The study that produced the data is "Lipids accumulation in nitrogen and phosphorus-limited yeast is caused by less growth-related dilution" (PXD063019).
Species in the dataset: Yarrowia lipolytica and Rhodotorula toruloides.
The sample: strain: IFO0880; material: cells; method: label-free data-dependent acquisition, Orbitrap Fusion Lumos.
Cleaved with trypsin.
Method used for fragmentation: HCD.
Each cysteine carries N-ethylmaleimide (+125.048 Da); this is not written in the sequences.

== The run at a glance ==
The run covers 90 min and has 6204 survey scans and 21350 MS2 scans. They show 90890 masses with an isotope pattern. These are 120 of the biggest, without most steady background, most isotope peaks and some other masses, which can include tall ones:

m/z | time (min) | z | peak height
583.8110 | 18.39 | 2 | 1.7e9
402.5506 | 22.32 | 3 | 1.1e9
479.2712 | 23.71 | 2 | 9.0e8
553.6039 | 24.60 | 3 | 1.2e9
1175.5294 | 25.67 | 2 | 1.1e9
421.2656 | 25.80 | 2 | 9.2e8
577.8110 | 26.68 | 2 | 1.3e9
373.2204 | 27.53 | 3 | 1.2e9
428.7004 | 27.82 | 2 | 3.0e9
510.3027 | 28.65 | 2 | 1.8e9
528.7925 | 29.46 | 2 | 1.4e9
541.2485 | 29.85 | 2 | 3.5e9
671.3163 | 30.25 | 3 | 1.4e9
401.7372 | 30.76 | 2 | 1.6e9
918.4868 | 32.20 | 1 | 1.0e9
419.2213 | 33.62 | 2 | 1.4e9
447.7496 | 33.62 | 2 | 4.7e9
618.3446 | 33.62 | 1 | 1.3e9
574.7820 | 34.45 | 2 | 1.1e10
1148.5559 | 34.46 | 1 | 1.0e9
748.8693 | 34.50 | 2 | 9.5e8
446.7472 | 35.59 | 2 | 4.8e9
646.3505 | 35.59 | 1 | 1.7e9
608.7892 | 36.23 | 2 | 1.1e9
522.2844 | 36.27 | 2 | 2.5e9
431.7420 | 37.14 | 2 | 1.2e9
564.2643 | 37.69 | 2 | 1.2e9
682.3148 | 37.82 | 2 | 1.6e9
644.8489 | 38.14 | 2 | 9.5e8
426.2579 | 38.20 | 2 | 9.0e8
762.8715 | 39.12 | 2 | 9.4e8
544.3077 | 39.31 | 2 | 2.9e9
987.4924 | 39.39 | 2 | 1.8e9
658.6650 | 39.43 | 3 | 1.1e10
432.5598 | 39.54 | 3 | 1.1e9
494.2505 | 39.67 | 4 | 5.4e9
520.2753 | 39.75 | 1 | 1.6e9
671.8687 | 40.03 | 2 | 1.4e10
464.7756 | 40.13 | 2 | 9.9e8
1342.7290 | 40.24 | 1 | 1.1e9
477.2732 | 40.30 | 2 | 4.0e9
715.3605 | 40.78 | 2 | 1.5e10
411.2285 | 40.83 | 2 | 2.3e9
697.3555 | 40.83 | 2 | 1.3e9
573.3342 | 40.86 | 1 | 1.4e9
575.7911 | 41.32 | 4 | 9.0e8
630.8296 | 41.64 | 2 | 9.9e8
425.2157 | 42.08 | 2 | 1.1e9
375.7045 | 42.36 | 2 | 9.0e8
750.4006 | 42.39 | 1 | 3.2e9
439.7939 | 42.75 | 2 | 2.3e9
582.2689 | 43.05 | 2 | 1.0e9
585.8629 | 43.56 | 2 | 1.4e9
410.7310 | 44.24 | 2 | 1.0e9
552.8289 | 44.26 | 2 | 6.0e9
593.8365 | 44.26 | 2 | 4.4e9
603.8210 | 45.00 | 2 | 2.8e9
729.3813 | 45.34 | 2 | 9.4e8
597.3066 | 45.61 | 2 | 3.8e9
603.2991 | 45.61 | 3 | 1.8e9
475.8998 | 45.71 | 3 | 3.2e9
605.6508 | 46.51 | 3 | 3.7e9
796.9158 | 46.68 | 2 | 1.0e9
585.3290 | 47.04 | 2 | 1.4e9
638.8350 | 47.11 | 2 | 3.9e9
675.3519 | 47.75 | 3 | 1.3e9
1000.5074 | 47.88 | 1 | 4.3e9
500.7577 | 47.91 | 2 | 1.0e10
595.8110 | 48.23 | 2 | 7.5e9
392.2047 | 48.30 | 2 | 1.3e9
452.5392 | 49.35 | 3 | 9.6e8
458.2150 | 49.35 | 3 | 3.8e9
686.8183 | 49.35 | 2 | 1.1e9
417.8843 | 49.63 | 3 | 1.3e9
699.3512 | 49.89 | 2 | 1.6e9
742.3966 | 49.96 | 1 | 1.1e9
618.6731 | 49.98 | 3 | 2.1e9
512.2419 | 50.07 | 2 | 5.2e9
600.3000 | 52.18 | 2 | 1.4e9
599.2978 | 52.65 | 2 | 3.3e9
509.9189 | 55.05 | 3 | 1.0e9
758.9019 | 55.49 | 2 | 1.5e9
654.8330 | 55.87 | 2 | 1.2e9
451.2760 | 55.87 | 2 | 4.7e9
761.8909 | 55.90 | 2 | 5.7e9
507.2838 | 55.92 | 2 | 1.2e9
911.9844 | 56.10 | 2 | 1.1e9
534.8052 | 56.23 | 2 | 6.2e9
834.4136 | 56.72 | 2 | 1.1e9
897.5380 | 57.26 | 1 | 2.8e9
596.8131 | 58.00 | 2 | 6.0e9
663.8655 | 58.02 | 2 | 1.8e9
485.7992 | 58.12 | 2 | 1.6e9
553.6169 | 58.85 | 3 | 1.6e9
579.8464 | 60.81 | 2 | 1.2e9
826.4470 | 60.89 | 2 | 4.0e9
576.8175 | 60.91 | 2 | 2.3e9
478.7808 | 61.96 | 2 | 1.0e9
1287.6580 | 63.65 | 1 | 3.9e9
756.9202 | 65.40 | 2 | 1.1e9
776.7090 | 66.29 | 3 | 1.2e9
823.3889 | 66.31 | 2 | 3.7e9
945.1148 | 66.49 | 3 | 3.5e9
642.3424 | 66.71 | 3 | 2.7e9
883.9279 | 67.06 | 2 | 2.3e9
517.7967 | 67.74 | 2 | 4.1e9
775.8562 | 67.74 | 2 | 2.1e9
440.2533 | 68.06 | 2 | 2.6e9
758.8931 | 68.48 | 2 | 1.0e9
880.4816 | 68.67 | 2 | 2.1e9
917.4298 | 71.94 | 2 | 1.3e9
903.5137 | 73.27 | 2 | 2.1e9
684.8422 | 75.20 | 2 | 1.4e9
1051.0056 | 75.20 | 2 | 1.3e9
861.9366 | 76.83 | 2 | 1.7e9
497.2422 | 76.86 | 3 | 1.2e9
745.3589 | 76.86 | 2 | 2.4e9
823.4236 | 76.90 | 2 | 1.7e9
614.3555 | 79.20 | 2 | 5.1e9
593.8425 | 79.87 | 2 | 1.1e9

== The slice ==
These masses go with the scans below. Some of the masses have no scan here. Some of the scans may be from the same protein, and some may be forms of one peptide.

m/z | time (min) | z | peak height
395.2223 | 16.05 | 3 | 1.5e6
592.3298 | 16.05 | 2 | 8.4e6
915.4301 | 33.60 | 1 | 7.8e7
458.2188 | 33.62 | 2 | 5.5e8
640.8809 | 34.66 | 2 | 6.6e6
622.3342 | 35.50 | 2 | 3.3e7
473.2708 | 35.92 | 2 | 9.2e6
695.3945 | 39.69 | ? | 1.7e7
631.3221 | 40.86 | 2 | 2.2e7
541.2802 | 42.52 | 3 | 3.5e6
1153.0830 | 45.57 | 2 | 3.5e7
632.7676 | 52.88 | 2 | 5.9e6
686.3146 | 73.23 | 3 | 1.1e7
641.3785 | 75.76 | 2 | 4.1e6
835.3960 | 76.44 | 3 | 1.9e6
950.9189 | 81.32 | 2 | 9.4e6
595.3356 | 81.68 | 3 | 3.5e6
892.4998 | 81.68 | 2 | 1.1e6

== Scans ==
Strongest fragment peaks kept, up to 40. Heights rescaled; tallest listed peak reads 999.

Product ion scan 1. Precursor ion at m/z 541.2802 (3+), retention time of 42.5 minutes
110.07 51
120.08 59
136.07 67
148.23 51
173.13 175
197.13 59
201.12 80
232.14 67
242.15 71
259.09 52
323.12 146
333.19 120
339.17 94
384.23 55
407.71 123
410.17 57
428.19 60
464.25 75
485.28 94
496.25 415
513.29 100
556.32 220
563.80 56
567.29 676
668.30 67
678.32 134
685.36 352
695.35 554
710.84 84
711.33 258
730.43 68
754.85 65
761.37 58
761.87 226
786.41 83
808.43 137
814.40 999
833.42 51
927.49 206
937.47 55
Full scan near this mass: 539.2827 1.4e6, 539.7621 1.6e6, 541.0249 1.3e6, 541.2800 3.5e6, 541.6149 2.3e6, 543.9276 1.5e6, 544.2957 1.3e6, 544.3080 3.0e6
Candidates, best first:
1. RGAVTAEELQAYTGR (99%)
Labelled peaks: 232.14 = y2+ +GR; 333.19 = y3+ +T; 496.25 = y4+ +Y; 567.29 = y5+ +A; 695.35 = y6+ +Q; 808.43 = y7+ +L; 937.47 = y8+ +E; 384.23 = b4+; 485.28 = b5+ +T; 556.32 = b6+ +A; 685.36 = b7+ +E; 814.40 = b8+ +E; 407.71 = b8++; 927.49 = b9+ +L; 464.25 = b9++; 563.80 = b11++ +QA; 678.32 = y6-NH3+; 339.17 = y6-H2O++; 786.41 = a8+; 173.13 = internal-VT-CO; 201.12 = internal-VT; 242.15 = internal-LQ; 259.09 = internal-EE; 136.07 = immonium Y

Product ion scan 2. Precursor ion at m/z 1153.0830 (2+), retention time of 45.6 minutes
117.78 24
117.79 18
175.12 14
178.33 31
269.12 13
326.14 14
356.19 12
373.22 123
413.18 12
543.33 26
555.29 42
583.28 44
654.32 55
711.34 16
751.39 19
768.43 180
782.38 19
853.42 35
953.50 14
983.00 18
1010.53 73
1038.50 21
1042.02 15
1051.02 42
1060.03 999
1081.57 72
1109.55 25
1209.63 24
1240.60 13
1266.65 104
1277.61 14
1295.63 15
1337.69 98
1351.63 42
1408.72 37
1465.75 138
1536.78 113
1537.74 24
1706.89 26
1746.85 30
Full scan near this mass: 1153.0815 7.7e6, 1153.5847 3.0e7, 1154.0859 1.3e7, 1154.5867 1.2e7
Candidates, best first:
1. SVPGGGGSGIAGAAGQAGGQPQGLPTR (99%)
Labelled peaks: 175.12 = y1+ +R; 373.22 = y3+ +PT; 543.33 = y5+ +GL; 768.43 = y7+ +PQ; 1010.53 = y10+ +GGQ; 1081.57 = y11+ +A; 1209.63 = y12+ +Q; 1266.65 = y13+ +G; 1337.69 = y14+ +A; 1408.72 = y15+ +A; 1465.75 = y16+ +G; 1536.78 = y17+ +A; 1706.89 = y19+ +GI; 983.00 = y23++; 1060.03 = y25++ +PG; 1295.63 = b17+; 1537.74 = b20+ +GGQ; 356.19 = y3-NH3+; 1051.02 = y25-H2O++; 1277.61 = b17-H2O+; 269.12 = internal-PGGG; 326.14 = internal-PGGGG; 413.18 = internal-PGGGGS

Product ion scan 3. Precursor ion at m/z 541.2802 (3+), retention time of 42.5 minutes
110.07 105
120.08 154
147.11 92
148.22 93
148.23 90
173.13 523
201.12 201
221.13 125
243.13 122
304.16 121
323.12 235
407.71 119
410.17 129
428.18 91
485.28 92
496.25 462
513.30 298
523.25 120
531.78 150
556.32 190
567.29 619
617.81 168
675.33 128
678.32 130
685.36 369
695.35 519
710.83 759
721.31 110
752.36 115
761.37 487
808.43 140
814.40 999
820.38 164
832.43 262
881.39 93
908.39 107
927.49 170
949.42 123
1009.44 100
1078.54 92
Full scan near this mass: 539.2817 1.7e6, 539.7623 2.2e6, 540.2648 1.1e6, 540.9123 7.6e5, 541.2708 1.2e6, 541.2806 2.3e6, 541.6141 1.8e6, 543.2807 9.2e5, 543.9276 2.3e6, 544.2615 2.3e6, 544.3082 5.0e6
Same precursor as scan 1 and at about the same time. Recurring here: that scan's b7+, b8+, b8++, b9+, y4+, y5+, y6+ and y7+.
Candidates, best first:
1. RGAVTAEELQAYTGR (99%)
Labelled peaks: 496.25 = y4+; 567.29 = y5+ +A; 695.35 = y6+ +Q; 808.43 = y7+ +L; 485.28 = b5+; 556.32 = b6+ +A; 685.36 = b7+ +E; 814.40 = b8+ +E; 407.71 = b8++; 927.49 = b9+ +L; 678.32 = y6-NH3+; 173.13 = internal-VT-CO; 201.12 = internal-VT; 243.13 = internal-EL

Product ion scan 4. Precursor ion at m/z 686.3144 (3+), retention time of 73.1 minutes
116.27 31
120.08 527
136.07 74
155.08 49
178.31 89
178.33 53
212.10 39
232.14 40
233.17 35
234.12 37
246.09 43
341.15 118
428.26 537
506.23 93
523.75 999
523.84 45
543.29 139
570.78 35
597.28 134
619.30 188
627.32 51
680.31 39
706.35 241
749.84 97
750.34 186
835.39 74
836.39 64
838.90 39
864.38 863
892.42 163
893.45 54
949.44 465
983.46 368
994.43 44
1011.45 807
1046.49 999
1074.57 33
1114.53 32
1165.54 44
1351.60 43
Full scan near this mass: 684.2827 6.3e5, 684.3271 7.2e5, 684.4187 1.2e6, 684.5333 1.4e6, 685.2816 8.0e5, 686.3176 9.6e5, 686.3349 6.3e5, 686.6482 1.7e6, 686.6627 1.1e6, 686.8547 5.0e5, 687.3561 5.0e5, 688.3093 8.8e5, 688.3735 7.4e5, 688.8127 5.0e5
Candidates, best first:
1. RFWEMNFPGGEYDPVGR (99%)
Labelled peaks: 232.14 = y2+ +GR; 428.26 = y4+ +PV; 543.29 = y5+ +D; 706.35 = y6+ +Y; 835.39 = y7+ +E; 892.42 = y8+ +G; 949.44 = y9+ +G; 1046.49 = y10+ +P; 523.75 = y10++; 597.28 = y11++ +F; 619.30 = b4+; 750.34 = b5+ +M; 864.38 = b6+ +N; 1011.45 = b7+ +F; 506.23 = b7++; 994.43 = b7-NH3+; 836.39 = a6+; 983.46 = a7+; 680.31 = precursor-H2O+++; 155.08 = internal-PG; 212.10 = internal-PGG; 246.09 = internal-MN; 341.15 = internal-PGGE; 120.08 = immonium F; 136.07 = immonium Y

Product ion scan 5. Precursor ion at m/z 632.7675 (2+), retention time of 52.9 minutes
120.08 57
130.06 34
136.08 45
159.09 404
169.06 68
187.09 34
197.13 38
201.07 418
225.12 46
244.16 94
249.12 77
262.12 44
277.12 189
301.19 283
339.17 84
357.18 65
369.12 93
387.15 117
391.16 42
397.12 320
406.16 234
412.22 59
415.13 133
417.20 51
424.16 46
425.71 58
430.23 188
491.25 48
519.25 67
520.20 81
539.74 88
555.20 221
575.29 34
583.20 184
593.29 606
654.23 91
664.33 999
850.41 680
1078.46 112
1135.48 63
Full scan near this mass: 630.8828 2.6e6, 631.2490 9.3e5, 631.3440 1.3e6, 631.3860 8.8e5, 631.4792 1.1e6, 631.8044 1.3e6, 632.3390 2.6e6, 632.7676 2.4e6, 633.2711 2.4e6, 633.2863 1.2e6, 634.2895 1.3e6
Candidates, best first:
1. EGCWAYEGPK (99%)
Labelled peaks: 244.16 = y2+ +PK; 301.19 = y3+ +G; 430.23 = y4+ +E; 593.29 = y5+ +Y; 664.33 = y6+ +A; 850.41 = y7+ +W; 425.71 = y7++; 1078.46 = y8+ +C; 539.74 = y8++; 1135.48 = y9+ +G; 412.22 = y4-H2O+; 575.29 = y5-H2O+; 417.20 = y7-NH3++; 169.06 = b2-H2O+; 397.12 = b3-H2O+; 583.20 = b4-H2O+; 654.23 = b5-H2O+; 136.08 = immonium Y; 159.09 = immonium W

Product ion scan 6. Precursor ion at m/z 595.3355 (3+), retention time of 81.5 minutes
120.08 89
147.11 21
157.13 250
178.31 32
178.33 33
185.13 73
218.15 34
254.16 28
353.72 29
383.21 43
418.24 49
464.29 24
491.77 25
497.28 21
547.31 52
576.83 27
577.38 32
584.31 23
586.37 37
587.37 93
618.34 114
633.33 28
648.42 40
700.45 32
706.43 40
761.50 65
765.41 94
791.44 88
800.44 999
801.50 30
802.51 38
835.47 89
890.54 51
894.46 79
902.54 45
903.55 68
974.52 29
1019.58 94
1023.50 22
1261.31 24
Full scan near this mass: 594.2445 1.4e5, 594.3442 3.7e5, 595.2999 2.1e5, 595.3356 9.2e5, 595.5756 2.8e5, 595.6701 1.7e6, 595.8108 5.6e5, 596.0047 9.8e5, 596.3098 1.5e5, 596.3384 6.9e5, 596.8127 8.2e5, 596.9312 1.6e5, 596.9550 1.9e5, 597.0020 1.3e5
Candidates, best first:
1. ALPRPLLEEFAETVAK (99%)
Labelled peaks: 147.11 = y1+ +K; 218.15 = y2+ +A; 547.31 = y5+ +ETV; 618.34 = y6+ +A; 765.41 = y7+ +F; 383.21 = y7++; 894.46 = y8+ +E; 1023.50 = y9+ +E; 800.44 = y14++; 185.13 = b2+ +AL; 648.42 = b6+; 761.50 = b7+ +L; 890.54 = b8+ +E; 1019.58 = b9+ +E; 791.44 = y14-H2O++; 157.13 = a2+; 254.16 = internal-PR; 464.29 = internal-LPRP; 577.38 = internal-PRPLL; 706.43 = internal-PRPLLE; 120.08 = immonium F

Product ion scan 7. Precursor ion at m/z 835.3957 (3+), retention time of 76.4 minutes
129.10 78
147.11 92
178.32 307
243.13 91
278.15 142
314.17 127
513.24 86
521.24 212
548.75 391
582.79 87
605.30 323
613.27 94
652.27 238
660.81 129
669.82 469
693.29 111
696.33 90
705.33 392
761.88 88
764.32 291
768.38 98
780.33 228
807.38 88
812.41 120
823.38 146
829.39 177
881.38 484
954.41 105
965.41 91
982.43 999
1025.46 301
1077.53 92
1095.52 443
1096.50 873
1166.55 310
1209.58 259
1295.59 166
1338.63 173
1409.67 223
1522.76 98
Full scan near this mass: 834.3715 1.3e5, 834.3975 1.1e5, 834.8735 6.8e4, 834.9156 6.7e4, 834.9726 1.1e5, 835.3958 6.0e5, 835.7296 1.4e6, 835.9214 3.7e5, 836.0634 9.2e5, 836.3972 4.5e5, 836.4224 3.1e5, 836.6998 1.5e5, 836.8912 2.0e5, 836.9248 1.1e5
Candidates, best first:
1. SSSAAGAHVDAAALEALTTQMNEMK (99%)
Labelled peaks: 147.11 = y1+ +K; 278.15 = y2+ +M; 521.24 = y4+ +NE; 652.27 = y5+ +M; 780.33 = y6+ +Q; 881.38 = y7+ +T; 982.43 = y8+ +T; 1095.52 = y9+ +L; 1166.55 = y10+ +A; 1295.59 = y11+ +E; 954.41 = b11+; 1025.46 = b12+ +A; 513.24 = b12++; 1096.50 = b13+ +A; 548.75 = b13++; 1209.58 = b14+ +L; 605.30 = b14++; 1338.63 = b15+ +E; 669.82 = b15++; 1409.67 = b16+ +A; 705.33 = b16++; 1522.76 = b17+ +L; 761.88 = b17++; 812.41 = b18++ +T; 129.10 = y1-H2O+; 965.41 = y8-NH3+; 660.81 = b15-H2O++; 696.33 = b16-H2O++; 829.39 = precursor-H2O+++; 243.13 = internal-LE; 314.17 = internal-ALE

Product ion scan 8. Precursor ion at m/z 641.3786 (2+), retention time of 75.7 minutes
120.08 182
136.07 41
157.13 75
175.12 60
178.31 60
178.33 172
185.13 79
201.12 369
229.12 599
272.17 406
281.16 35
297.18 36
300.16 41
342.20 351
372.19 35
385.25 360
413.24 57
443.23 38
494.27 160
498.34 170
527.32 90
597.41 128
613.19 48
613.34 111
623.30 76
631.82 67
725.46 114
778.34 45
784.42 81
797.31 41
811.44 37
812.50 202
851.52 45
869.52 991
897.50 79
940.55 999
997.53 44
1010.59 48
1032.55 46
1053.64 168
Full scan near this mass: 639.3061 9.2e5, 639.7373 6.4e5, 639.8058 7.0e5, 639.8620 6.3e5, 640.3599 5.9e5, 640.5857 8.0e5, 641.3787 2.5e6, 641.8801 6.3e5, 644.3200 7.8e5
Candidates, best first:
1. DLLAGSQVLLPR (99%)
Labelled peaks: 175.12 = y1+ +R; 272.17 = y2+ +P; 385.25 = y3+ +L; 498.34 = y4+ +L; 597.41 = y5+ +V; 725.46 = y6+ +Q; 812.50 = y7+ +S; 869.52 = y8+ +G; 940.55 = y9+ +A; 1053.64 = y10+ +L; 527.32 = y10++; 229.12 = b2+ +DL; 342.20 = b3+ +L; 413.24 = b4+ +A; 784.42 = b8+; 897.50 = b9+ +L; 1010.59 = b10+ +L; 201.12 = a2+; 157.13 = internal-LA-CO; 185.13 = internal-LA; 372.19 = internal-GSQV

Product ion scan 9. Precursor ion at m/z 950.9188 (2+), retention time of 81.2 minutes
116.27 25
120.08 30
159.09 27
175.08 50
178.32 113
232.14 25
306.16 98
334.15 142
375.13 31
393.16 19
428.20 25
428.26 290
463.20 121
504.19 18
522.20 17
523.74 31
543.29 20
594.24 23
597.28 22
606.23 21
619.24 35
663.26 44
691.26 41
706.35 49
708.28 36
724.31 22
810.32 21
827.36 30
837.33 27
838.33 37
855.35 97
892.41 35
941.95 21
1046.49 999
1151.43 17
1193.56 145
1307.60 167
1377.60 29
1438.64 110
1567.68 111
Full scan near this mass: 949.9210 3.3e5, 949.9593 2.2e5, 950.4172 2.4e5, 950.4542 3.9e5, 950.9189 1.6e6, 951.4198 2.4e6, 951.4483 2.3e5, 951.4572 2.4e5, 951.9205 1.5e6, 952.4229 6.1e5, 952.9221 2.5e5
Compared with scan 4, the neutral mass is about 156.10 Da lighter. Shared peaks include that scan's y2+, y4+, y5+, y6+, y8+, y10+, y10++ and y11++. Moved by the same mass: that scan's b4+ to 463.20 (b3+ here), b5+ to 594.24 (b4+ here), b6+ to 708.28 (b5+ here), b7+ to 855.35 (b6+ here).
Candidates, best first:
1. FWEMNFPGGEYDPVGR (99%)
Labelled peaks: 232.14 = y2+ +GR; 428.26 = y4+ +PV; 543.29 = y5+ +D; 706.35 = y6+ +Y; 892.41 = y8+ +GE; 1046.49 = y10+ +PG; 523.74 = y10++; 1193.56 = y11+ +F; 597.28 = y11++; 1307.60 = y12+ +N; 1438.64 = y13+ +M; 1567.68 = y14+ +E; 334.15 = b2+ +FW; 463.20 = b3+ +E; 594.24 = b4+ +M; 708.28 = b5+ +N; 855.35 = b6+ +F; 691.26 = b5-NH3+; 837.33 = b6-H2O+; 838.33 = b6-NH3+; 306.16 = a2+; 375.13 = internal-EMN; 393.16 = internal-MNF; 522.20 = internal-EMNF; 619.24 = internal-PGGEYD; 120.08 = immonium F; 159.09 = immonium W

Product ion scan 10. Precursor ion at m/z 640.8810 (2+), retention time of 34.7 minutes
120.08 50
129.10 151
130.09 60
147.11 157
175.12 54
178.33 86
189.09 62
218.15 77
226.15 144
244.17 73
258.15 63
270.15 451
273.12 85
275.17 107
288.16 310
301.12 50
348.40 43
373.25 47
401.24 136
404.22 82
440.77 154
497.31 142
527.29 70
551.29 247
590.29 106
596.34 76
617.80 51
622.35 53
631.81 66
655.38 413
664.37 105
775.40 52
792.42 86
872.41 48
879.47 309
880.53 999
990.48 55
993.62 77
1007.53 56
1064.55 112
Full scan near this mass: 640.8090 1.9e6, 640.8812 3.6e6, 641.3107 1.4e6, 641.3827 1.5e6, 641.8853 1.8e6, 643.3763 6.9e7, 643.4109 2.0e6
Candidates, best first:
1. TSVLPKPPATAAK (99%)
Labelled peaks: 147.11 = y1+ +K; 218.15 = y2+ +A; 655.38 = y7+; 880.53 = y9+ +PK; 440.77 = y9++; 993.62 = y10+ +L; 497.31 = y10++; 189.09 = b2+ +TS; 288.16 = b3+ +V; 401.24 = b4+ +L; 129.10 = y1-H2O+; 130.09 = y1-NH3+; 270.15 = b3-H2O+; 373.25 = a4+; 226.15 = internal-PK

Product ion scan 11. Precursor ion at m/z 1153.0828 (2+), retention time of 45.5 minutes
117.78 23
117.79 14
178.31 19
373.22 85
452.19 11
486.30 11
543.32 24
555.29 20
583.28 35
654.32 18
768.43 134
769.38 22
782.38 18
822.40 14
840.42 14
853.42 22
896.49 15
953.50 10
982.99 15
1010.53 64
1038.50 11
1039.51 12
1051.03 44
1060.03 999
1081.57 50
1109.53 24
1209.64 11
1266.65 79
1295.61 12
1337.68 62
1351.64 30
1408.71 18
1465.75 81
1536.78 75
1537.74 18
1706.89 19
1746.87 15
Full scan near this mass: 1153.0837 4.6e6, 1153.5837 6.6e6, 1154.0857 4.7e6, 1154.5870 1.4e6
Same precursor as scan 2 and at about the same time. Recurring here: that scan's y13+, y14+, y15+, y16+, y17+, y19+, y23++ and y25++.
Candidates, best first:
1. SVPGGGGSGIAGAAGQAGGQPQGLPTR (99%)
Labelled peaks: 373.22 = y3+ +PTR; 486.30 = y4+ +L; 543.32 = y5+ +G; 768.43 = y7+ +PQ; 896.49 = y8+ +Q; 953.50 = y9+ +G; 1010.53 = y10+ +G; 1081.57 = y11+ +A; 1266.65 = y13+ +GQ; 1337.68 = y14+ +A; 1408.71 = y15+ +A; 1465.75 = y16+ +G; 1536.78 = y17+ +A; 1706.89 = y19+ +GI; 982.99 = y23++; 1060.03 = y25++ +PG; 769.38 = b10+; 840.42 = b11+ +A; 1039.51 = b14+ +GAA; 1537.74 = b20+; 1051.03 = y25-H2O++; 822.40 = b11-H2O+

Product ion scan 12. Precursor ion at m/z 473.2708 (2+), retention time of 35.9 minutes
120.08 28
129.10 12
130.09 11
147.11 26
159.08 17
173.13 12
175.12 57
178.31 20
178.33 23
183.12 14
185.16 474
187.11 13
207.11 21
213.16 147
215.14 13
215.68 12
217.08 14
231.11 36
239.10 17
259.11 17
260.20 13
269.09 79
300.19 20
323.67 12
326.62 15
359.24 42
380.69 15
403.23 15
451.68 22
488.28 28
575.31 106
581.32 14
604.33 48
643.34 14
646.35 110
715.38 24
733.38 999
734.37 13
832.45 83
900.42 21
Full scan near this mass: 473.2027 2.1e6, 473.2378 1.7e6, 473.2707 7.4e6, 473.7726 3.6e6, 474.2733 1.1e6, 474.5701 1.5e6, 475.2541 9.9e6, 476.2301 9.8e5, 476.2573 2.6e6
Candidates, best first:
1. LVSASEALR (99%)
Labelled peaks: 175.12 = y1+ +R; 359.24 = y3+ +AL; 488.28 = y4+ +E; 575.31 = y5+ +S; 646.35 = y6+ +A; 733.38 = y7+ +S; 832.45 = y8+ +V; 213.16 = b2+ +LV; 300.19 = b3+ +S; 715.38 = y7-H2O+; 185.16 = a2+; 159.08 = internal-SA; 187.11 = internal-VS; 217.08 = internal-SE

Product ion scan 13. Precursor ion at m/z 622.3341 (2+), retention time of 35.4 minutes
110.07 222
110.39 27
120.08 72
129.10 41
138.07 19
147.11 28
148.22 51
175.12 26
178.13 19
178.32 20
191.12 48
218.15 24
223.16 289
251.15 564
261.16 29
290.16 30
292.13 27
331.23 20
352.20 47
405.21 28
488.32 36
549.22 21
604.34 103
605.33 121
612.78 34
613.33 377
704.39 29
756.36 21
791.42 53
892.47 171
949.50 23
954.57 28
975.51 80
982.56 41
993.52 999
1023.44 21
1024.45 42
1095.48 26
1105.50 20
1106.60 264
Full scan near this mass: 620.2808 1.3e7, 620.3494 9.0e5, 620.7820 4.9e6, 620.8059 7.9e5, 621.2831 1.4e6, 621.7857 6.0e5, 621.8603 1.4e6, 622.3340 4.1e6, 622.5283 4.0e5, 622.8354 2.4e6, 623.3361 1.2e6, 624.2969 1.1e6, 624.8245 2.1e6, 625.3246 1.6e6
Candidates, best first:
1. HLTTSSELLSR (99%)
Labelled peaks: 175.12 = y1+ +R; 488.32 = y4+ +LLS; 704.39 = y6+ +SE; 791.42 = y7+ +S; 892.47 = y8+ +T; 993.52 = y9+ +T; 1106.60 = y10+ +L; 251.15 = b2+ +HL; 352.20 = b3+ +T; 975.51 = y9-H2O+; 223.16 = a2+; 613.33 = precursor-H2O++; 110.07 = immonium H

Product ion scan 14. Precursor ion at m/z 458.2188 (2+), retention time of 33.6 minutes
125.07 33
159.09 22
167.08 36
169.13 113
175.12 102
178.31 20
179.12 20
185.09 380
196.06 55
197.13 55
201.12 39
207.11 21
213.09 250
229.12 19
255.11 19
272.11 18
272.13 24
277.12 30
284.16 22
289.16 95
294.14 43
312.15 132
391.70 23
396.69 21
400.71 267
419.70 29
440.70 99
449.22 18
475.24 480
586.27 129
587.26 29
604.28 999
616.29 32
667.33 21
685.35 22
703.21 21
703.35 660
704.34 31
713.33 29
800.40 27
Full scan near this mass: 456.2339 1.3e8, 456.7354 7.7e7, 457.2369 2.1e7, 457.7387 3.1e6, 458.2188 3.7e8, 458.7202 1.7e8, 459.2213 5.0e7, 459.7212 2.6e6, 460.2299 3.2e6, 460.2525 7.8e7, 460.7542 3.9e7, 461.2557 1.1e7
Candidates, best first:
1. DPVEWNR (99%)
Labelled peaks: 175.12 = y1+ +R; 289.16 = y2+ +N; 475.24 = y3+ +W; 604.28 = y4+ +E; 703.35 = y5+ +V; 800.40 = y6+ +P; 400.71 = y6++; 213.09 = b2+ +DP; 312.15 = b3+ +V; 272.13 = y2-NH3+; 586.27 = y4-H2O+; 587.26 = y4-NH3+; 391.70 = y6-H2O++; 294.14 = b3-H2O+; 185.09 = a2+; 284.16 = a3+; 449.22 = precursor-H2O++; 169.13 = internal-PV-CO; 197.13 = internal-PV; 201.12 = internal-VE-CO; 229.12 = internal-VE; 159.09 = immonium W

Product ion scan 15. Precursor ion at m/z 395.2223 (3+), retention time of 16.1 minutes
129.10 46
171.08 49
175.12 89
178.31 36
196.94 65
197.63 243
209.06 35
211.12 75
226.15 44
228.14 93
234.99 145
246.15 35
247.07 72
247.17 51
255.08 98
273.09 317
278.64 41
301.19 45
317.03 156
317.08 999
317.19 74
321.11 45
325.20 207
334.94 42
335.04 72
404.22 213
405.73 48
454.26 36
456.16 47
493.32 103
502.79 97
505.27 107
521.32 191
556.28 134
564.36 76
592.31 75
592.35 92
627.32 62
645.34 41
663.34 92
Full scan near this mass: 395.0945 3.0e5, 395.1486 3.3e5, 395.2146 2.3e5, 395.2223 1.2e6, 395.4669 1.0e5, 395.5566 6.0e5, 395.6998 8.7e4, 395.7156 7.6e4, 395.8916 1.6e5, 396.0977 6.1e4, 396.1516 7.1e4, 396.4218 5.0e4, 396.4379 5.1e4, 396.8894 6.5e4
Candidates, best first:
1. ARPPVASTSAAR (99%)
Labelled peaks: 175.12 = y1+ +R; 246.15 = y2+ +A; 317.19 = y3+ +A; 404.22 = y4+ +S; 505.27 = y5+ +T; 592.31 = y6+ +S; 663.34 = y7+ +A; 228.14 = b2+ +AR; 325.20 = b3+ +P; 521.32 = b5+ +PV; 592.35 = b6+ +A; 645.34 = y7-H2O+; 211.12 = b2-NH3+; 493.32 = a5+; 564.36 = a6+

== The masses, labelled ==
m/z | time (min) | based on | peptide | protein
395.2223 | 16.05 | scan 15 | ARPPVASTSAAR | BY PROTMAP: gi|647401265|emb|CDR47393.1| RHTO0S14e02982g1_1 [Rhodosporidium toruloides] (A0A0K3C9P1)
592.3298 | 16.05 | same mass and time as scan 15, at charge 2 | ARPPVASTSAAR | BY PROTMAP: gi|647401265|emb|CDR47393.1| RHTO0S14e02982g1_1 [Rhodosporidium toruloides] (A0A0K3C9P1)
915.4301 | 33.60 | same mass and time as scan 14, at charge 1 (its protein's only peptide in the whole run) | DPVEWNR | BY PROTMAP: gi|472586535|gb|EMS24054.1| PWWP domain contaning protein [Rhodosporidium toruloides NP11] gi|647397938|emb|CDR41385.1| RHTO0S06e01376g1_1 [Rhodosporidium toruloides] (A0A0K3C8S0) (rests on one peptide)
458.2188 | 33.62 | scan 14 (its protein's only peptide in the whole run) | DPVEWNR | BY PROTMAP: gi|472586535|gb|EMS24054.1| PWWP domain contaning protein [Rhodosporidium toruloides NP11] gi|647397938|emb|CDR41385.1| RHTO0S06e01376g1_1 [Rhodosporidium toruloides] (A0A0K3C8S0) (rests on one peptide)
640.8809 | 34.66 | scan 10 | TSVLPKPPATAAK | BY PROTMAP: gi|472584451|gb|EMS22045.1| protein of UPF0121 family [Rhodosporidium toruloides NP11] gi|647395210|emb|CDR36458.1| RHTO0S02e02454g1_1 [Rhodosporidium toruloides] (A0A0K3CRU5)
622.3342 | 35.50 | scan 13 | HLTTSSELLSR | a variant or close relative of Vacuolar membrane protein (A0A511KNS4)
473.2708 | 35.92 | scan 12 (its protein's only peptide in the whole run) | LVSASEALR | Exocyst complex protein EXO70 (A0A0K3CBH8) (rests on one peptide)
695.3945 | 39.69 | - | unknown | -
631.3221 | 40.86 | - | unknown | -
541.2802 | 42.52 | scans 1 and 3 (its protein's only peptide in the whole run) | RGAVTAEELQAYTGR | Conserved oligomeric Golgi complex subunit 2 (A0A0K3CC75) (rests on one peptide)
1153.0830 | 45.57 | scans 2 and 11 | SVPGGGGSGIAGAAGQAGGQPQGLPTR | Putative SLY1 protein (A0A2T0A5Y5)
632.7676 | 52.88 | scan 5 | EGCWAYEGPK | Vacuolar membrane protein (A0A511KNS4)
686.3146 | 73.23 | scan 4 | RFWEMNFPGGEYDPVGR | BY PROTMAP: gi|647401265|emb|CDR47393.1| RHTO0S14e02982g1_1 [Rhodosporidium toruloides] (A0A0K3C9P1)
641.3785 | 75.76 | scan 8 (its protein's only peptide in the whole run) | DLLAGSQVLLPR | Proteophosphoglycan ppg4 (A0A0K3CHE0) (rests on one peptide)
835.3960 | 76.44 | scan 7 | SSSAAGAHVDAAALEALTTQMNEMK | BY PROTMAP: gi|647401265|emb|CDR47393.1| RHTO0S14e02982g1_1 [Rhodosporidium toruloides] (A0A0K3C9P1)
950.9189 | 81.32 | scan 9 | FWEMNFPGGEYDPVGR | BY PROTMAP: gi|647401265|emb|CDR47393.1| RHTO0S14e02982g1_1 [Rhodosporidium toruloides] (A0A0K3C9P1)
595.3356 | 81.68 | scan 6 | ALPRPLLEEFAETVAK | Putative SLY1 protein (A0A2T0A5Y5)
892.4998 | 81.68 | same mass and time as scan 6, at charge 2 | ALPRPLLEEFAETVAK | Putative SLY1 protein (A0A2T0A5Y5)

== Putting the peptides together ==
- Scans 2, 6 and 11: 2 peptides of Putative SLY1 protein (AAT19DRAFT_16089, A0A2T0A5Y5). These scans cover residues 132-147 and 665-691 of its 716 residues.
- Scans 4, 7, 9 and 15: 4 peptides of BY PROTMAP: gi|647401265|emb|CDR47393.1| RHTO0S14e02982g1_1 [Rhodosporidium toruloides] (FGENESH: predicted gene_2.623, A0A0K3C9P1). These scans cover residues 110-126, 140-151 and 180-204 of its 287 residues.
- Scans 5 and 13: 2 peptides of Vacuolar membrane protein (Rt10032_c18g6037, A0A511KNS4) or of its close relatives.